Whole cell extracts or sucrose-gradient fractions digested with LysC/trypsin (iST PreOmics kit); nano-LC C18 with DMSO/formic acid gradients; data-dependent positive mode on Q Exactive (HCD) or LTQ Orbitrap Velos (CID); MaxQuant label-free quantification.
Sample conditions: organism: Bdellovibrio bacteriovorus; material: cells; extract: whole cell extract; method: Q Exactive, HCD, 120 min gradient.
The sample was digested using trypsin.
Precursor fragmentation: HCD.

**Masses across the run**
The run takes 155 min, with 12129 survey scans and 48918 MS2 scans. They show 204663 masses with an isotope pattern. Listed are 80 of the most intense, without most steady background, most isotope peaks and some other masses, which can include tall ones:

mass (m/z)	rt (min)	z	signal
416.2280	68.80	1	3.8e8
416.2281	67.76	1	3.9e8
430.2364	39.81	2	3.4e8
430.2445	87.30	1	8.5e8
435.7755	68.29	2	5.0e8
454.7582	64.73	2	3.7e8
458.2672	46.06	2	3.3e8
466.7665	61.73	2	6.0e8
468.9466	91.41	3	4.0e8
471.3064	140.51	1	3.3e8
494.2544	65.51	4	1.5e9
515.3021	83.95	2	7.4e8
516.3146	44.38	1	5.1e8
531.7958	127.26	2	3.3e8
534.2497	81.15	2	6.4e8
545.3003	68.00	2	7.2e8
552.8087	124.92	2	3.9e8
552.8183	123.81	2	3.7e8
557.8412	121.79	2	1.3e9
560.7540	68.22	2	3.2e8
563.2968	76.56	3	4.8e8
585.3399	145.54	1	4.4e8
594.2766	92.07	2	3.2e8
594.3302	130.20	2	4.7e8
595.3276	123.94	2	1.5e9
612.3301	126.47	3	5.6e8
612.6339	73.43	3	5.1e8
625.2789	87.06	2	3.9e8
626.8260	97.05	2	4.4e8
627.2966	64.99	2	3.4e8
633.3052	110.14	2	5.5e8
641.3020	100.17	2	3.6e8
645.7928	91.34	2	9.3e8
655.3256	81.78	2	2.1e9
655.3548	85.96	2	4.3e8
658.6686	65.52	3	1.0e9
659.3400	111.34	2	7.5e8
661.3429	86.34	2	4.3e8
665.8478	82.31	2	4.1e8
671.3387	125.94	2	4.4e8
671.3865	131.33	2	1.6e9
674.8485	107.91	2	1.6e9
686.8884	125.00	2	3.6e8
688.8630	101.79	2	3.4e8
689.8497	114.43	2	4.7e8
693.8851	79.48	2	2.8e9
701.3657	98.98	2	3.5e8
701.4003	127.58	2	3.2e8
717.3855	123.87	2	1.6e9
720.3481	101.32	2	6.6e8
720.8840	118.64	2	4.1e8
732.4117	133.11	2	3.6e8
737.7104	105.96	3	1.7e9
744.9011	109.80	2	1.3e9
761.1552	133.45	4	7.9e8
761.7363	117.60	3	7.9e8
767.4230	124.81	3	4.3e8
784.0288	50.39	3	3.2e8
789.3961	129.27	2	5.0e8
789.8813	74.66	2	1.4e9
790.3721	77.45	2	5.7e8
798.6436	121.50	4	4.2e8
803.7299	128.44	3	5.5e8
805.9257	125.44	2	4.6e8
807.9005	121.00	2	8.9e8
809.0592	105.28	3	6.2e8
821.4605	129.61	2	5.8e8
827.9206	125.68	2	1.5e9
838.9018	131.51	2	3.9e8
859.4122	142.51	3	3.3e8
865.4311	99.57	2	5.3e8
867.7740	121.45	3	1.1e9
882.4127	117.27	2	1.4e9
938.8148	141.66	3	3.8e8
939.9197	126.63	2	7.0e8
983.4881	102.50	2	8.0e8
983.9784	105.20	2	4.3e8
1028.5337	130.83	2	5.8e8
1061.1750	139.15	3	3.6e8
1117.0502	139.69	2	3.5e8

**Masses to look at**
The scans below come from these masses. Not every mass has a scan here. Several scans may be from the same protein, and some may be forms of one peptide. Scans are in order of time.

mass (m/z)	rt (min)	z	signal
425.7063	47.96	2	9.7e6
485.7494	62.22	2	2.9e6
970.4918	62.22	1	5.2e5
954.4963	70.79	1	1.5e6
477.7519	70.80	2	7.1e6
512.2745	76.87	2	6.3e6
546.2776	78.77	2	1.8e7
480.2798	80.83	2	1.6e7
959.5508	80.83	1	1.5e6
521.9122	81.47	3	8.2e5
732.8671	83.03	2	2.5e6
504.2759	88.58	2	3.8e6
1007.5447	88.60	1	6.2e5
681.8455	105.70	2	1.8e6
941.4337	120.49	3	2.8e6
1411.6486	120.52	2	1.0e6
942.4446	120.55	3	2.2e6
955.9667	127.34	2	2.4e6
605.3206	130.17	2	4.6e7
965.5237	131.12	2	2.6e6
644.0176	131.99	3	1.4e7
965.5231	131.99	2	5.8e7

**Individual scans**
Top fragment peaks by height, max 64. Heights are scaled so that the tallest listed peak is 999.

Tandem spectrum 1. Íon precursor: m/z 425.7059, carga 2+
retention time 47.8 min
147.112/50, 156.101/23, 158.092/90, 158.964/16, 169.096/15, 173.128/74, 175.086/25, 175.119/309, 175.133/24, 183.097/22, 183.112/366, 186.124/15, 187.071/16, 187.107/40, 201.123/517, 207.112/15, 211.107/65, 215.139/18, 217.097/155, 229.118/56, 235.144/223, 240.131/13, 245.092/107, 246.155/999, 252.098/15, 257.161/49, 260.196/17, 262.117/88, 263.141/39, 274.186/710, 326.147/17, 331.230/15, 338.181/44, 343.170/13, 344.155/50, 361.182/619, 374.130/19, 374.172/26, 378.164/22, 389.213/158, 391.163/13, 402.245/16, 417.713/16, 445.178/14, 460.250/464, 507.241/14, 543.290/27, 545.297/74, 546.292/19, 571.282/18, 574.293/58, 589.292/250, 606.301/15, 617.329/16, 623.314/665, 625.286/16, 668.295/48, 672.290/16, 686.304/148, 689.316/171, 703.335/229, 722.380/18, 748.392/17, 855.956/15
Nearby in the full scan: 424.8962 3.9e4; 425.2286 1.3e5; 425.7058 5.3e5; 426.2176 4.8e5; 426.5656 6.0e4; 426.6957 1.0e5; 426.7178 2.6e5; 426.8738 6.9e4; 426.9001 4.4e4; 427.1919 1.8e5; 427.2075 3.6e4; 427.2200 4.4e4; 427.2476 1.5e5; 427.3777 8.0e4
Top hit: FNEADVR, probability 0.99
From: DNA gyrase subunit A (gyrA, Q6MRR7)
Labelled peaks: 175.119: y1+ +R, 274.186: y2+ +V, 389.213: y3+ +D, 460.250: y4+ +A, 589.292: y5+ +E, 703.335: y6+ +N, 262.117: b2+ +FN, 391.163: b3+ +E, 158.092: y1-NH3+, 257.161: y2-NH3+, 571.282: y5-H2O+, 686.304: y6-NH3+, 245.092: b2-NH3+, 374.130: b3-NH3+

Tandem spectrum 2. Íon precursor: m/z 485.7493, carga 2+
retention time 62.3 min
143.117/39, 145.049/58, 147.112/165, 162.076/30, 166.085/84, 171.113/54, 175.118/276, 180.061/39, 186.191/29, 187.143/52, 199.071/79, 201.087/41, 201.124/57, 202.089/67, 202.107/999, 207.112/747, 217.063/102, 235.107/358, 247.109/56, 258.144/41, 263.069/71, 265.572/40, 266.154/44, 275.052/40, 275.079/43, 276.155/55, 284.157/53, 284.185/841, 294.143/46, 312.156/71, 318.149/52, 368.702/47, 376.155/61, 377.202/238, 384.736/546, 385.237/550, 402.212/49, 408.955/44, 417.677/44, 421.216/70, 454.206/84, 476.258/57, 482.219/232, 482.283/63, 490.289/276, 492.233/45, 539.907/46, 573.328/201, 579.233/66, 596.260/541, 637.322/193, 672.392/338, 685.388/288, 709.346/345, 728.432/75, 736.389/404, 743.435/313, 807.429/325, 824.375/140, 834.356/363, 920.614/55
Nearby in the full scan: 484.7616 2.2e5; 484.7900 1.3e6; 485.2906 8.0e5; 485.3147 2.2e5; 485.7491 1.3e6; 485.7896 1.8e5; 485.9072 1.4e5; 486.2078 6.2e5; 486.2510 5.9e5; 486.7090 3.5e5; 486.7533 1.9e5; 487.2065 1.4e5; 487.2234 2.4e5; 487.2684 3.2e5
Top hit: YAVM(+15.99)LTEK, probability 0.99
From: DNA gyrase subunit A (gyrA, Q6MRR7)
Labelled peaks: 147.112: y1+ +K, 276.155: y2+ +E, 377.202: y3+ +T, 490.289: y4+ +L, 637.322: y5+ +M(+15.99), 736.389: y6+ +V, 368.702: y6++, 807.429: y7+ +A, 235.107: b2+ +YA, 824.375: b7+, 258.144: y2-H2O+, 672.392: y6-CH4SO+, 207.112: a2+, 318.149: AVM(+15.99) internal

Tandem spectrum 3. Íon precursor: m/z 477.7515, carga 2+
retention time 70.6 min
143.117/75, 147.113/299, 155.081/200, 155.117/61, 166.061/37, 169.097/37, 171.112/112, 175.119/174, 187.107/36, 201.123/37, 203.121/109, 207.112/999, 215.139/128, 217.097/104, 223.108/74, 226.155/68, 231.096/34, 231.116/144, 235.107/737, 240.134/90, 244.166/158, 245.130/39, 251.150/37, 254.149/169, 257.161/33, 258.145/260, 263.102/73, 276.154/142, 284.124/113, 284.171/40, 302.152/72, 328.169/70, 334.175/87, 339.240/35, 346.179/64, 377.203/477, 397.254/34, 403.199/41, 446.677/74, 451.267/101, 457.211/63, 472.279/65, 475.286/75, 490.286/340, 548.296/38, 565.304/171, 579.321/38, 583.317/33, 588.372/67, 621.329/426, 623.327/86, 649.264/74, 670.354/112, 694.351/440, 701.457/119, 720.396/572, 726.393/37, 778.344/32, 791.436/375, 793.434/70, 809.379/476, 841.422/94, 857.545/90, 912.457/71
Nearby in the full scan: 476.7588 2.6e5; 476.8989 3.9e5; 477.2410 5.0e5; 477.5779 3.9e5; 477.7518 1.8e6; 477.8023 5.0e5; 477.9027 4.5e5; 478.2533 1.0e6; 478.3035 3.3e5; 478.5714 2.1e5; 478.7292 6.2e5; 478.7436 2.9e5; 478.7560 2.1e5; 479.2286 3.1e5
Compared with scan 2, the neutral mass is about 16.00 Da lighter. The peaks in common include that scan's b2+, y1+, y2+, y3+ and y4+. Shifted by that mass: scan 2's y5+ to 621.329, y6+ to 720.396, y7+ to 791.436.
Top hit: YAVMLTEK, probability 0.99
From: DNA gyrase subunit A (gyrA, Q6MRR7)
Labelled peaks: 147.113: y1+ +K, 276.154: y2+ +E, 377.203: y3+ +T, 490.286: y4+ +L, 621.329: y5+ +M, 720.396: y6+ +V, 791.436: y7+ +A, 235.107: b2+ +YA, 334.175: b3+ +V, 258.145: y2-H2O+, 472.279: y4-H2O+, 217.097: b2-H2O+, 207.112: a2+, 203.121: VM-CO internal, 215.139: LT internal, 231.096: TE internal, 231.116: VM internal, 245.130: ML internal, 302.152: AVM internal, 328.169: MLT-H2O internal, 346.179: MLT internal
Probable second peptide in the scan: IGSYPADFTPHPK, charge 3, m/z 477.24; its peaks: 171.112: b2+, 244.166: y2+, 579.321: y5+, 726.393: y6+, 841.422: y7+, 912.457: y8+

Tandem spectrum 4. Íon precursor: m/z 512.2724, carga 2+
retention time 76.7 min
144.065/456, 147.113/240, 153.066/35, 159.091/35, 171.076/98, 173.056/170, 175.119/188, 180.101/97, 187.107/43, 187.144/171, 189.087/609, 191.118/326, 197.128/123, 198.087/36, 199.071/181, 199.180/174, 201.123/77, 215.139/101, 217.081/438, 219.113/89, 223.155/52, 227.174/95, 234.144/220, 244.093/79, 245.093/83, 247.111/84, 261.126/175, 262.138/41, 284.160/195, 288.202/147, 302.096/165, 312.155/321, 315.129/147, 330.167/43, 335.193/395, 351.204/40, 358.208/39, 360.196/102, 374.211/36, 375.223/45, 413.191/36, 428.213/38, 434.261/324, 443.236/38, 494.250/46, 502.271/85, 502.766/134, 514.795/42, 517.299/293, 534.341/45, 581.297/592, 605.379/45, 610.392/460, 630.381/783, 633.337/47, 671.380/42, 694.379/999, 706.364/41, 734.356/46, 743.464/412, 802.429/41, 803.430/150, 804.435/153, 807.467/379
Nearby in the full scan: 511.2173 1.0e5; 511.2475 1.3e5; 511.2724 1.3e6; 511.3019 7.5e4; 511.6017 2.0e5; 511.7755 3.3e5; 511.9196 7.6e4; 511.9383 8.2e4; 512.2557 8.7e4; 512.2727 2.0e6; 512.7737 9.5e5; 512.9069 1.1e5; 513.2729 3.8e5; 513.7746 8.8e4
Top hit: DTILM(+15.99)VTSK, probability 0.99
From: DNA gyrase subunit A (gyrA, Q6MRR7)
Labelled peaks: 147.113: y1+ +K, 234.144: y2+ +S, 335.193: y3+ +T, 434.261: y4+ +V, 581.297: y5+ +M(+15.99), 694.379: y6+ +L, 807.467: y7+ +I, 217.081: b2+ +DT, 330.167: b3+ +I, 517.299: y5-CH4SO+, 630.381: y6-CH4SO+, 743.464: y7-CH4SO+, 199.071: b2-H2O+, 312.155: b3-H2O+, 189.087: a2+, 187.144: TI-CO internal, 197.128: TI-H2O internal, 199.180: IL-CO internal, 201.123: VT internal, 215.139: TI internal, 227.174: IL internal, 247.111: M(+15.99)V internal, 261.126: LM(+15.99) internal, 360.196: LM(+15.99)V internal, 374.211: ILM(+15.99) internal

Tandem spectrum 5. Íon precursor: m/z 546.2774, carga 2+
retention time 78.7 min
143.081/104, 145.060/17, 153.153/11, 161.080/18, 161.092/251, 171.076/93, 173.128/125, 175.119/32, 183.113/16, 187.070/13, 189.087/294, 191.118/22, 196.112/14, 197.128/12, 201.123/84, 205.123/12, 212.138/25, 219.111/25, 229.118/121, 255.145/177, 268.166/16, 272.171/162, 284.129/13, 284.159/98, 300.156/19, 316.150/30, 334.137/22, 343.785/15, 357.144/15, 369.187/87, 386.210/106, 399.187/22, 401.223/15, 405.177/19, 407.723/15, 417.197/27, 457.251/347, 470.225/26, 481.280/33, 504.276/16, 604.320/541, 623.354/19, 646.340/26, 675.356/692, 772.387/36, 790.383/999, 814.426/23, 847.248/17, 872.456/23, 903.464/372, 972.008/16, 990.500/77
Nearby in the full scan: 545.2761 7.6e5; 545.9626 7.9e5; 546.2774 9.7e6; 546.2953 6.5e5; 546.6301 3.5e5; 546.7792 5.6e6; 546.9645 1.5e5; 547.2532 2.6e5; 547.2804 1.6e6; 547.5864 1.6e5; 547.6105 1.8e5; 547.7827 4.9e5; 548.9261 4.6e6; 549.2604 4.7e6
Top hit: TSLDAFANPR, probability 0.99
From: DNA gyrase subunit A (gyrA, Q6MRR7)
Labelled peaks: 175.119: y1+ +R, 272.171: y2+ +P, 386.210: y3+ +N, 457.251: y4+ +A, 604.320: y5+ +F, 675.356: y6+ +A, 790.383: y7+ +D, 903.464: y8+ +L, 990.500: y9+ +S, 189.087: b2+ +TS, 417.197: b4+ +LD, 255.145: y2-NH3+, 369.187: y3-NH3+, 171.076: b2-H2O+, 284.159: b3-H2O+, 399.187: b4-H2O+, 470.225: b5-H2O+, 161.092: a2+, 173.128: SL-CO internal, 183.113: SL-H2O internal, 187.070: DA internal, 191.118: AF-CO internal, 201.123: SL internal, 219.111: AF internal, 229.118: LD internal, 300.156: LDA internal, 316.150: SLD internal, 334.137: DAF internal, 405.177: DAFA internal

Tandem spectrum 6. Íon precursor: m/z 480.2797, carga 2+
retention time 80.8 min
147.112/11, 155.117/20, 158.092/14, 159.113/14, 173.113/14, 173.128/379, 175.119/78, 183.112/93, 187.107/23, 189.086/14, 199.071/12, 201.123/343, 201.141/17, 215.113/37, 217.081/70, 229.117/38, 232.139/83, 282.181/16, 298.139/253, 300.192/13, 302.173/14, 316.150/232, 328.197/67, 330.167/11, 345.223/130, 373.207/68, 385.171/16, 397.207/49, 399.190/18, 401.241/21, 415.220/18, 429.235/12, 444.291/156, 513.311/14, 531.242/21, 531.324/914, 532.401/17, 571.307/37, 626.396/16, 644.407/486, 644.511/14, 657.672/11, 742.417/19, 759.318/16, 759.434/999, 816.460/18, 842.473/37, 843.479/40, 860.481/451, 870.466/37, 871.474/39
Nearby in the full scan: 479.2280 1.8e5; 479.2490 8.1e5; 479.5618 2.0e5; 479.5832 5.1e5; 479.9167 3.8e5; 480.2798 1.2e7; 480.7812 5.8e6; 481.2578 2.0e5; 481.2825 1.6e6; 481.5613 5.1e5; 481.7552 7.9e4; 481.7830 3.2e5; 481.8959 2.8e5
Top hit: VTDISVLGR, probability 0.99
From: DNA gyrase subunit A (gyrA, Q6MRR7)
Labelled peaks: 175.119: y1+ +R, 232.139: y2+ +G, 345.223: y3+ +L, 444.291: y4+ +V, 531.324: y5+ +S, 644.407: y6+ +I, 759.434: y7+ +D, 860.481: y8+ +T, 201.123: b2+ +VT, 316.150: b3+ +D, 429.235: b4+ +I, 158.092: y1-NH3+, 215.113: y2-NH3+, 328.197: y3-NH3+, 513.311: y5-H2O+, 626.396: y6-H2O+, 842.473: y8-H2O+, 183.112: b2-H2O+, 298.139: b3-H2O+, 173.128: a2+, 401.241: a4+, 159.113: SV-CO internal, 187.107: SV internal, 189.086: TD-CO internal, 199.071: TD-H2O internal, 217.081: TD internal, 229.117: DI internal, 282.181: ISV-H2O internal, 300.192: ISV internal, 330.167: TDI internal, 415.220: DISV internal, 843.479: y8-H2O+ 13C

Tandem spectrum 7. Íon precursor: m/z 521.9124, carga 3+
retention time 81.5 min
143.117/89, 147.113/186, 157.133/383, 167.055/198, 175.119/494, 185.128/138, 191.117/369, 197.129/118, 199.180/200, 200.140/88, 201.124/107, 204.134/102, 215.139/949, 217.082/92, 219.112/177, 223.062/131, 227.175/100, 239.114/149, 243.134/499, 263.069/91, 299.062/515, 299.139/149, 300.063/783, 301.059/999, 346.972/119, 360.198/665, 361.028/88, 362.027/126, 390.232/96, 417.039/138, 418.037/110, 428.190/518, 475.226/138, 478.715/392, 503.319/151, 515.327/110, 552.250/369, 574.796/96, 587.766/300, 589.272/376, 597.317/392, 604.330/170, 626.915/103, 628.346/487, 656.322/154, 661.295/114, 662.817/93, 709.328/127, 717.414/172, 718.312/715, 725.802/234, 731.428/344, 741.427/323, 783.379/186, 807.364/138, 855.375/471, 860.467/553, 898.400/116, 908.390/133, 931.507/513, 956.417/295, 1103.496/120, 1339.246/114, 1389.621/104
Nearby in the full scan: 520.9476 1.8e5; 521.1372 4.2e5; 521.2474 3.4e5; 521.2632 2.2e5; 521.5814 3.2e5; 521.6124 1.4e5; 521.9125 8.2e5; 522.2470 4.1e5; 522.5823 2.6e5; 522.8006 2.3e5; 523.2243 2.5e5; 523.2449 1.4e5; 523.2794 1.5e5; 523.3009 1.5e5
Top hit: LEFAFTHENN(+0.98)GQR, probability 0.99
From: phosphoribosylaminoimidazolesuccinocarboxamide synthase (Bd3007, Q6MIY7)
Labelled peaks: 175.119: y1+ +R, 360.198: y3+ +GQ, 475.226: y4+ +N(+0.98), 589.272: y5+ +N, 718.312: y6+ +E, 855.375: y7+ +H, 428.190: y7++, 956.417: y8+ +T, 478.715: y8++, 1103.496: y9+ +F, 552.250: y9++, 587.766: y10++ +A, 661.295: y11++ +F, 243.134: b2+ +LE, 1389.621: b12+, 215.139: a2+

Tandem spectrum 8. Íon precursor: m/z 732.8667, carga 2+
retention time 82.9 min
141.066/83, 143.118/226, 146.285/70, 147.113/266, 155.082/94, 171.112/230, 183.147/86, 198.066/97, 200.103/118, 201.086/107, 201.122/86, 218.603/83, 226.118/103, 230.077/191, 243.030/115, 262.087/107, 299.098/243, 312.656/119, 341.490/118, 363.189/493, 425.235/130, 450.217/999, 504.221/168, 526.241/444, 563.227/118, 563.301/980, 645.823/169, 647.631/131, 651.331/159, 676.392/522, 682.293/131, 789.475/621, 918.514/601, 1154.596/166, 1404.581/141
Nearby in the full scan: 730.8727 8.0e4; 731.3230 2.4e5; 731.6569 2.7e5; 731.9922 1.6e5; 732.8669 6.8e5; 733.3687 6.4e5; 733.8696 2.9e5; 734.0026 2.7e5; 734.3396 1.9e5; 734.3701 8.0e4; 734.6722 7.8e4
Top hit: VADNM(+15.99)ELILSTDK, probability 0.99
From: DNA gyrase subunit A (gyrA, Q6MRR7)
Labelled peaks: 147.113: y1+ +K, 363.189: y3+ +TD, 450.217: y4+ +S, 563.301: y5+ +L, 676.392: y6+ +I, 789.475: y7+ +L, 918.514: y8+ +E, 171.112: b2+ +VA, 143.118: a2+, 201.122: LS internal, 230.077: DN internal, 262.087: NM(+15.99) internal

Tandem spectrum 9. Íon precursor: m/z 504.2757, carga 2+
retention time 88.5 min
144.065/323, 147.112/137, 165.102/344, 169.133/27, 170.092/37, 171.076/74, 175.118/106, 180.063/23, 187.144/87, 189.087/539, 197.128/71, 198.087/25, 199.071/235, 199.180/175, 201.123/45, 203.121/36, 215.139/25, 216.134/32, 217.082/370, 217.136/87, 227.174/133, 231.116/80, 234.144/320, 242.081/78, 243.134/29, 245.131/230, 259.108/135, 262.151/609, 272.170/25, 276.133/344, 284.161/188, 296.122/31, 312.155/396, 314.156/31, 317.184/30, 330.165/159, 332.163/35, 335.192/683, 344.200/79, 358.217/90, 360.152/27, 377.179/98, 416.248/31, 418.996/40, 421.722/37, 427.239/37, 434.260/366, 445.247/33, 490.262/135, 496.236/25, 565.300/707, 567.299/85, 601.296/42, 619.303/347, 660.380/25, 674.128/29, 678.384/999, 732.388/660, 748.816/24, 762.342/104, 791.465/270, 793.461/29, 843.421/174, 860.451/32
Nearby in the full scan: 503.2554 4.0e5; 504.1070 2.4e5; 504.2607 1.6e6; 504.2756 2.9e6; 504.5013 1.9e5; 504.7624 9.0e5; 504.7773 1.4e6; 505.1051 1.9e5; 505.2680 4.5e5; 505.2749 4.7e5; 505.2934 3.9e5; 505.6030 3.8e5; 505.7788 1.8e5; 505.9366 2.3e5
Against scan 4, the neutral mass is about 15.99 Da lighter. Shared peaks include scan 4's b2+, b3+, y1+, y2+, y3+ and y4+. Moved by the same mass: that scan's y5+ to 565.300, y6+ to 678.384, y7+ to 791.465.
Top hit: DTILMVTSK, probability 0.99
From: DNA gyrase subunit A (gyrA, Q6MRR7)
Labelled peaks: 147.112: y1+ +K, 234.144: y2+ +S, 335.192: y3+ +T, 434.260: y4+ +V, 565.300: y5+ +M, 678.384: y6+ +L, 791.465: y7+ +I, 217.082: b2+ +DT, 330.165: b3+ +I, 216.134: y2-H2O+, 317.184: y3-H2O+, 416.248: y4-H2O+, 660.380: y6-H2O+, 199.071: b2-H2O+, 312.155: b3-H2O+, 843.421: b8-H2O+, 189.087: a2+, 187.144: TI-CO internal, 197.128: TI-H2O internal, 199.180: IL-CO internal, 201.123: VT internal, 203.121: MV-CO internal, 215.139: TI internal, 217.136: LM-CO internal, 227.174: IL internal, 231.116: MV internal, 245.131: LM internal, 332.163: MVT internal, 344.200: LMV internal, 358.217: ILM internal, 445.247: LMVT internal
Probable second peptide in the scan: FQIEIDSR, charge 2, m/z 504.26; its peaks: 175.118: y1+, 262.151: y2+, 276.133: b2+, 377.179: y3+, 490.262: y4+, 619.303: y5+, 732.388: y6+, 860.451: y7+

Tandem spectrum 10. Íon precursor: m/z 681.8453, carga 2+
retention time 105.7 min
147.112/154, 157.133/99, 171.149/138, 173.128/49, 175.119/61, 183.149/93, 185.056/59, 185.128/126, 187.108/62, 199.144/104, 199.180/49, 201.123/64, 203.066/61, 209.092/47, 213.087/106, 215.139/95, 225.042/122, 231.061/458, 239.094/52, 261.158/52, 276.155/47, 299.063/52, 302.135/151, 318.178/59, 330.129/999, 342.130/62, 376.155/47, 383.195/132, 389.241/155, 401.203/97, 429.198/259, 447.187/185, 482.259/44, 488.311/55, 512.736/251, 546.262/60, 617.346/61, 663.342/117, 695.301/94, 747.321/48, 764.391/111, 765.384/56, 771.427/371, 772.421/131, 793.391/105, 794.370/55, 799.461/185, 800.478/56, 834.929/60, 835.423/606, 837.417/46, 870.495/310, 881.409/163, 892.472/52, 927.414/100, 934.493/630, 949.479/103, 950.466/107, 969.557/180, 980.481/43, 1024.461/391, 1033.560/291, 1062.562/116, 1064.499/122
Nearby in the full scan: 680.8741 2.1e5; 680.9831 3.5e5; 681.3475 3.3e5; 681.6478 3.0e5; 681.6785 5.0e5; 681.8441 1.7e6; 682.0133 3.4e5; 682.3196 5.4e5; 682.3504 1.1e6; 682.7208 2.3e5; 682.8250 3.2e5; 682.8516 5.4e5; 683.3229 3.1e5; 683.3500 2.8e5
Top hit: DDVVVAM(+15.99)EVLEK, probability 0.99
From: DNA gyrase subunit A (gyrA, Q6MRR7)
Labelled peaks: 147.112: y1+ +K, 276.155: y2+ +E, 389.241: y3+ +L, 488.311: y4+ +V, 617.346: y5+ +E, 764.391: y6+ +M(+15.99), 835.423: y7+ +A, 934.493: y8+ +V, 1033.560: y9+ +V, 231.061: b2+ +DD, 330.129: b3+ +V, 429.198: b4+ +V, 771.427: y7-CH4SO+, 870.495: y8-CH4SO+, 969.557: y9-CH4SO+, 203.066: a2+, 302.135: a3+, 401.203: a4+, 171.149: VV-CO internal, 199.144: VV internal, 376.155: M(+15.99)EV internal, 447.187: VAM(+15.99)E internal

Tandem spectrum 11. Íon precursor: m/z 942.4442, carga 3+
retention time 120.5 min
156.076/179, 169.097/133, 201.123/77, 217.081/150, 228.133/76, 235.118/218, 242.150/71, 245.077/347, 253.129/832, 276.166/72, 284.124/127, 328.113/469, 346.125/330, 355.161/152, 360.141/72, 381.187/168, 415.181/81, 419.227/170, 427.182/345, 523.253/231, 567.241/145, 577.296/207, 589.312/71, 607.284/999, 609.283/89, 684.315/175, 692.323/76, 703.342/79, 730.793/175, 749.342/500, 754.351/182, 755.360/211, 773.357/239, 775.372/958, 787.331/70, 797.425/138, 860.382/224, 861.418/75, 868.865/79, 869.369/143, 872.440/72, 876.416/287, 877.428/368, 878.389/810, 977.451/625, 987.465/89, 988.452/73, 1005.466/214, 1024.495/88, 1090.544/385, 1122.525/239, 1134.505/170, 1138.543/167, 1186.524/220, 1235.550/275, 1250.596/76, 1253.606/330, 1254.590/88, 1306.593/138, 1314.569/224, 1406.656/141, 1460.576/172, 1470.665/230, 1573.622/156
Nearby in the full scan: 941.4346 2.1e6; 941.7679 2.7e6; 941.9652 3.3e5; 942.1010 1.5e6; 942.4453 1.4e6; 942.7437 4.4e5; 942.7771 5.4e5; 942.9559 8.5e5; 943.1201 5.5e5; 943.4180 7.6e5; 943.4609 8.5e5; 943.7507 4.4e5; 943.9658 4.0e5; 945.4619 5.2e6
Top hit: DETVTGVAVVAEDETATEETPAPEGAPH with an M+3 precursor, probability 0.90
From: DNA gyrase subunit A (gyrA, Q6MRR7)
Labelled peaks: 156.076: y1+ +H, 253.129: y2+ +P, 381.187: y4+ +GA, 607.284: y6+ +PE, 775.372: y8+ +PA, 876.416: y9+ +T, 1005.466: y10+ +E, 1134.505: y11+ +E, 1235.550: y12+ +T, 1306.593: y13+ +A, 245.077: b2+ +DE, 346.125: b3+ +T, 773.357: b8+, 872.440: b9+ +V, 235.118: y2-H2O+, 987.465: y10-H2O+, 609.283: y12-H2O++, 328.113: b3-H2O+, 427.182: b4-H2O+, 684.315: b7-H2O+, 755.360: b8-H2O+, 217.081: a2+, 169.097: PA internal, 201.123: TV internal, 228.133: GVA internal, 284.124: PEG internal, 355.161: APEG internal, 360.141: TEE internal, 415.181: VAED internal, 523.253: PAPEGA internal

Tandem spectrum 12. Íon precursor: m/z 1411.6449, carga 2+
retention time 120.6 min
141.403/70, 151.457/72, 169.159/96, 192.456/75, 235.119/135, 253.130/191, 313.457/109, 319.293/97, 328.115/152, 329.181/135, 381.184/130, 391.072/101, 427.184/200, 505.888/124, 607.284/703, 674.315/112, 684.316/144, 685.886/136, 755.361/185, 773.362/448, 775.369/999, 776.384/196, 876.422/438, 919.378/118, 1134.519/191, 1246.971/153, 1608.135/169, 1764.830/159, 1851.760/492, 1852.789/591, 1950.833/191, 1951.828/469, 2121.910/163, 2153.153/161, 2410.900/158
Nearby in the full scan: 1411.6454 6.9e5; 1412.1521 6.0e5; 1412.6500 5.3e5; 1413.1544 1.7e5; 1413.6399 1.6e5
Top hit: DETVTGVAVVAEDETATEETPAPEGAPH, probability 0.90
From: DNA gyrase subunit A (gyrA, Q6MRR7)
Labelled peaks: 253.130: y2+ +PH, 381.184: y4+ +GA, 607.284: y6+ +PE, 775.369: y8+ +PA, 876.422: y9+ +T, 1134.519: y11+ +EE, 1851.760: y18+, 1950.833: y19+ +V, 773.362: b8+, 235.119: y2-H2O+, 328.115: b3-H2O+, 427.184: b4-H2O+, 684.316: b7-H2O+, 755.361: b8-H2O+, 329.181: TGVA internal

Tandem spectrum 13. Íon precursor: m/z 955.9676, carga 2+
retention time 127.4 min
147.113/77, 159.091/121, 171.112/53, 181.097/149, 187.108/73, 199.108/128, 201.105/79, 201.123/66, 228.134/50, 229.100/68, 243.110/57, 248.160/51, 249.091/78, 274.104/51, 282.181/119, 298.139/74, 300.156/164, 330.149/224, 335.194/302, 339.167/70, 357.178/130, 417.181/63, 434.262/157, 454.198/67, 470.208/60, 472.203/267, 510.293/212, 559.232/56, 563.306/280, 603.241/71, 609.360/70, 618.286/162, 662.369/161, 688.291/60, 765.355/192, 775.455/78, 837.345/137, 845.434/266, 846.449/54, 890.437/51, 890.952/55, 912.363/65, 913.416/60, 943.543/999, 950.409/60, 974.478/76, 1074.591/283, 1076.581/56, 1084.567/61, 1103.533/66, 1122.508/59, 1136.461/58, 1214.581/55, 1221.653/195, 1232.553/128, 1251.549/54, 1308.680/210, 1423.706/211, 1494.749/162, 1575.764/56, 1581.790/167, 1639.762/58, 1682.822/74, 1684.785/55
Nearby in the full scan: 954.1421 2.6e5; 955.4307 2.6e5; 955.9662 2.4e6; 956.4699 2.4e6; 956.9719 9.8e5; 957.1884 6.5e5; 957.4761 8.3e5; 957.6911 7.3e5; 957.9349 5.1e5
Top hit: MPTSADSFMPALVEVSTK, probability 0.99
From: phosphoribosylaminoimidazolesuccinocarboxamide synthase (Bd3007, Q6MIY7)
Labelled peaks: 147.113: y1+ +K, 248.160: y2+ +T, 335.194: y3+ +S, 434.262: y4+ +V, 563.306: y5+ +E, 662.369: y6+ +V, 775.455: y7+ +L, 943.543: y9+ +PA, 1074.591: y10+ +M, 1221.653: y11+ +F, 1308.680: y12+ +S, 1423.706: y13+ +D, 1494.749: y14+ +A, 1581.790: y15+ +S, 1682.822: y16+ +T, 890.437: y17++ +P, 229.100: b2+ +MP, 330.149: b3+ +T, 417.181: b4+ +S, 603.241: b6+ +AD, 837.345: b8+ +SF, 1136.461: b11+ +MPA, 470.208: b5-H2O+, 201.105: a2+, 171.112: PT-CO internal, 181.097: PT-H2O internal, 187.108: VS internal, 199.108: PT internal, 274.104: SAD internal, 282.181: PAL internal, 357.178: PTSA internal, 472.203: PTSAD internal, 510.293: PALVE internal, 559.232: PTSADS internal, 609.360: PALVEV internal

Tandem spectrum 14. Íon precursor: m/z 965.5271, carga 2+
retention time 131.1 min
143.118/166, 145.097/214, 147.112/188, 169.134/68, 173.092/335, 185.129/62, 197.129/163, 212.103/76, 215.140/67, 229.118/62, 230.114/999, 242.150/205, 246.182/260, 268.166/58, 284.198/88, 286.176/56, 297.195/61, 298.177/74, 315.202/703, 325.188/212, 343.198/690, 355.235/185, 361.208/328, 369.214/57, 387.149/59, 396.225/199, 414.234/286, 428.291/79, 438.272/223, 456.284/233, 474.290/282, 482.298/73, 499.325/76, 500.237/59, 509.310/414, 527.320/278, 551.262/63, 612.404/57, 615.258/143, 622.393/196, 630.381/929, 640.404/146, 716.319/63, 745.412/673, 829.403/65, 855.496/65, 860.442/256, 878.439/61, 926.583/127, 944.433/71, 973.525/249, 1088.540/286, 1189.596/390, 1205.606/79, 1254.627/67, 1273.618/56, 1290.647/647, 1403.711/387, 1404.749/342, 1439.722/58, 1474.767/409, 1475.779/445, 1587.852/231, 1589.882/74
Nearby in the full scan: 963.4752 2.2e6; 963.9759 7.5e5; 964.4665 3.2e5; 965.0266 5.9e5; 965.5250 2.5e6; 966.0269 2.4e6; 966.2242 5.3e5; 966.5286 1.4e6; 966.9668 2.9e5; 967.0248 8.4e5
Top hit: TAGIIALTTDLDDGVIDVK, probability 0.99
From: DNA gyrase subunit A (gyrA, Q6MRR7)
Labelled peaks: 147.112: y1+ +K, 246.182: y2+ +V, 361.208: y3+ +D, 474.290: y4+ +I, 630.381: y6+ +GV, 745.412: y7+ +D, 860.442: y8+ +D, 973.525: y9+ +L, 1088.540: y10+ +D, 1189.596: y11+ +T, 1290.647: y12+ +T, 1474.767: y14+ +AL, 1587.852: y15+ +I, 173.092: b2+ +TA, 230.114: b3+ +G, 343.198: b4+ +I, 456.284: b5+ +I, 527.320: b6+ +A, 640.404: b7+ +L, 1273.618: y12-NH3+, 212.103: b3-H2O+, 325.188: b4-H2O+, 438.272: b5-H2O+, 509.310: b6-H2O+, 622.393: b7-H2O+, 145.097: a2+, 315.202: a4+, 499.325: a6+, 612.404: a7+, 185.129: IA internal, 197.129: LT-H2O internal, 215.140: LT internal, 229.118: DL internal, 242.150: AGI internal, 268.166: ALT-H2O internal, 284.198: GII internal, 286.176: ALT internal, 355.235: AGII internal, 387.149: DDGV internal, 1475.779: y14+ 13C

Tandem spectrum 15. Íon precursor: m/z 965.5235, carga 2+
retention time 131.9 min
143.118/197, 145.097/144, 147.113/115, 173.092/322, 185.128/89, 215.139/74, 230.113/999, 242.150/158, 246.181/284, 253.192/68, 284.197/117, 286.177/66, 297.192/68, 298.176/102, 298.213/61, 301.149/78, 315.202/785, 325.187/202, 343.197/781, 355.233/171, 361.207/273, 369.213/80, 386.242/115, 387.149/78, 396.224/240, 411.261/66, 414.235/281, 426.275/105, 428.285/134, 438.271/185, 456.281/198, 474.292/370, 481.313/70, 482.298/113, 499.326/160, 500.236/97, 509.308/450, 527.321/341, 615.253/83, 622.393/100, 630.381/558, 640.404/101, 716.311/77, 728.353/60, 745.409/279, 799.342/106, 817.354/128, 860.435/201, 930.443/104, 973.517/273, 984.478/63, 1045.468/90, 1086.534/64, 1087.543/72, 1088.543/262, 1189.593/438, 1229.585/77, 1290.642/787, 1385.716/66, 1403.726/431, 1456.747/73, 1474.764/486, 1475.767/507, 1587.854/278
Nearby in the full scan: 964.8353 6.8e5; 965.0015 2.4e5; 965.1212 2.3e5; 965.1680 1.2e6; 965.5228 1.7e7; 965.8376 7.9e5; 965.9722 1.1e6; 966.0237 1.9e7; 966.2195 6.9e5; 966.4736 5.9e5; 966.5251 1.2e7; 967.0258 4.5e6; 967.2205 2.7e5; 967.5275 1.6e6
The same precursor as scan 14. Shared peaks include scan 14's y7+, y8+, y9+, y10+, y11+, y12+, y14+ and y15+.
Top hit: TAGIIALTTDLDDGVIDVK, probability 0.99
From: DNA gyrase subunit A (gyrA, Q6MRR7)
Labelled peaks: 147.113: y1+ +K, 246.181: y2+ +V, 361.207: y3+ +D, 474.292: y4+ +I, 630.381: y6+ +GV, 745.409: y7+ +D, 860.435: y8+ +D, 973.517: y9+ +L, 1088.543: y10+ +D, 1189.593: y11+ +T, 1290.642: y12+ +T, 1403.726: y13+ +L, 1474.764: y14+ +A, 1587.854: y15+ +I, 173.092: b2+ +TA, 230.113: b3+ +G, 343.197: b4+ +I, 456.281: b5+ +I, 527.321: b6+ +A, 640.404: b7+ +L, 1456.747: b15+, 1385.716: y13-H2O+, 325.187: b4-H2O+, 438.271: b5-H2O+, 509.308: b6-H2O+, 622.393: b7-H2O+, 145.097: a2+, 315.202: a4+, 428.285: a5+, 499.326: a6+, 185.128: IA internal, 215.139: LT internal, 242.150: AGI internal, 284.197: GII internal, 286.177: ALT internal, 298.213: IIA internal, 355.233: AGII internal, 387.149: DDGV internal, 1475.767: y14+ 13C

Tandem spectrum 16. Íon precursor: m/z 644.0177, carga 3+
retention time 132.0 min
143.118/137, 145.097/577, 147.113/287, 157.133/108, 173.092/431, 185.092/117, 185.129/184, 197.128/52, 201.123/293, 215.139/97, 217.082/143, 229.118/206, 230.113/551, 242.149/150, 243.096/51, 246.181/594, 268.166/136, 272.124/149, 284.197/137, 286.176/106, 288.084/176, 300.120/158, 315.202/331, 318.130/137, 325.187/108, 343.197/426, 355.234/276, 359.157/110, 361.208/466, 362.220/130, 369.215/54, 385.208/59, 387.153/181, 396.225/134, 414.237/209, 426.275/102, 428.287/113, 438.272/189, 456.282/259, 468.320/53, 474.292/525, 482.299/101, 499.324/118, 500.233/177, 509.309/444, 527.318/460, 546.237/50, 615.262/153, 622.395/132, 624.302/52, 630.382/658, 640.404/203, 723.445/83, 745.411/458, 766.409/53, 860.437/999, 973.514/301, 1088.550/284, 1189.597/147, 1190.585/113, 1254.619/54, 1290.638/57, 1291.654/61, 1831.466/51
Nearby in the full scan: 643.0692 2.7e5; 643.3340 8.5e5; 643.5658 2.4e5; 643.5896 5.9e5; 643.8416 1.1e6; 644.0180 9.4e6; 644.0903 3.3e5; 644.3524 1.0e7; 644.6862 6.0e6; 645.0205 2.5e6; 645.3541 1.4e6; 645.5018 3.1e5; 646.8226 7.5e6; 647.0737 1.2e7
The same neutral mass as scan 15, in a different charge state and at about the same time. The peaks in common include scan 15's y4+, y6+, y7+, y8+, y9+, y10+, y11+ and y12+.
Top hit: TAGIIALTTDLDDGVIDVK, probability 0.99
From: DNA gyrase subunit A (gyrA, Q6MRR7)
Labelled peaks: 147.113: y1+ +K, 246.181: y2+ +V, 361.208: y3+ +D, 474.292: y4+ +I, 630.382: y6+ +GV, 745.411: y7+ +D, 860.437: y8+ +D, 973.514: y9+ +L, 1088.550: y10+ +D, 1189.597: y11+ +T, 1290.638: y12+ +T, 173.092: b2+ +TA, 230.113: b3+ +G, 343.197: b4+ +I, 456.282: b5+ +I, 527.318: b6+ +A, 640.404: b7+ +L, 325.187: b4-H2O+, 438.272: b5-H2O+, 509.309: b6-H2O+, 622.395: b7-H2O+, 723.445: b8-H2O+, 145.097: a2+, 315.202: a4+, 428.287: a5+, 499.324: a6+, 157.133: IA-CO internal, 185.129: IA internal, 197.128: LT-H2O internal, 201.123: DL-CO internal, 215.139: LT internal, 217.082: TD internal, 229.118: DL internal, 242.149: AGI internal, 268.166: ALT-H2O internal, 272.124: DGV internal, 284.197: GII internal, 286.176: ALT internal, 288.084: DDG internal, 300.120: TTD-H2O internal, 318.130: TTD internal, 355.234: AGII internal, 385.208: DGVI internal, 387.153: DDGV internal

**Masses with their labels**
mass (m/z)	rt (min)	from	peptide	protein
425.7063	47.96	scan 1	FNEADVR	gyrA
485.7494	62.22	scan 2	YAVM(+15.99)LTEK	gyrA
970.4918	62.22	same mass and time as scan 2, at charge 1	YAVM(+15.99)LTEK	gyrA
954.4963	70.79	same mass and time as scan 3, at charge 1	YAVMLTEK	gyrA
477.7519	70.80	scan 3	YAVMLTEK	gyrA
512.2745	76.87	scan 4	DTILM(+15.99)VTSK	gyrA
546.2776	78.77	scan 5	TSLDAFANPR	gyrA
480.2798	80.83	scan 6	VTDISVLGR	gyrA
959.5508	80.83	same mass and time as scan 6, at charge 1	VTDISVLGR	gyrA
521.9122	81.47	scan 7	LEFAFTHENN(+0.98)GQR	phosphoribosylaminoimidazolesuccinocarboxamide synthase (Q6MIY7)
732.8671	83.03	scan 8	VADNM(+15.99)ELILSTDK	gyrA
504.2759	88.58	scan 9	DTILMVTSK	gyrA
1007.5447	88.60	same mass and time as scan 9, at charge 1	DTILMVTSK	gyrA
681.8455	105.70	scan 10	DDVVVAM(+15.99)EVLEK	gyrA
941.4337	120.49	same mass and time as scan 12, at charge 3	DETVTGVAVVAEDETATEETPAPEGAPH	gyrA
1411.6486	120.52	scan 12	DETVTGVAVVAEDETATEETPAPEGAPH	gyrA
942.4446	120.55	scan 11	DETVTGVAVVAEDETATEETPAPEGAPH with an M+3 precursor	gyrA
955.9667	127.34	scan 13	MPTSADSFMPALVEVSTK	phosphoribosylaminoimidazolesuccinocarboxamide synthase (Q6MIY7)
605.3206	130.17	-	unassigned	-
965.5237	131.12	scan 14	TAGIIALTTDLDDGVIDVK	gyrA
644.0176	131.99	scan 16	TAGIIALTTDLDDGVIDVK	gyrA
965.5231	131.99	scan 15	TAGIIALTTDLDDGVIDVK	gyrA

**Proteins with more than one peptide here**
- Scans 1, 2, 3, 4, 5, 6, 8, 9, 10, 11, 12, 14, 15 and 16: 9 peptides of DNA gyrase subunit A (gyrA, Q6MRR7). These scans cover residues 612-619, 625-653, 673-679, 696-707, 711-719, 758-770, 778-786 and 800-827 of its 827 residues.
- Scans 7 and 13: 2 peptides of phosphoribosylaminoimidazolesuccinocarboxamide synthase (Bd3007, Q6MIY7). These scans cover residues 141-158 and 212-224 of its 344 residues.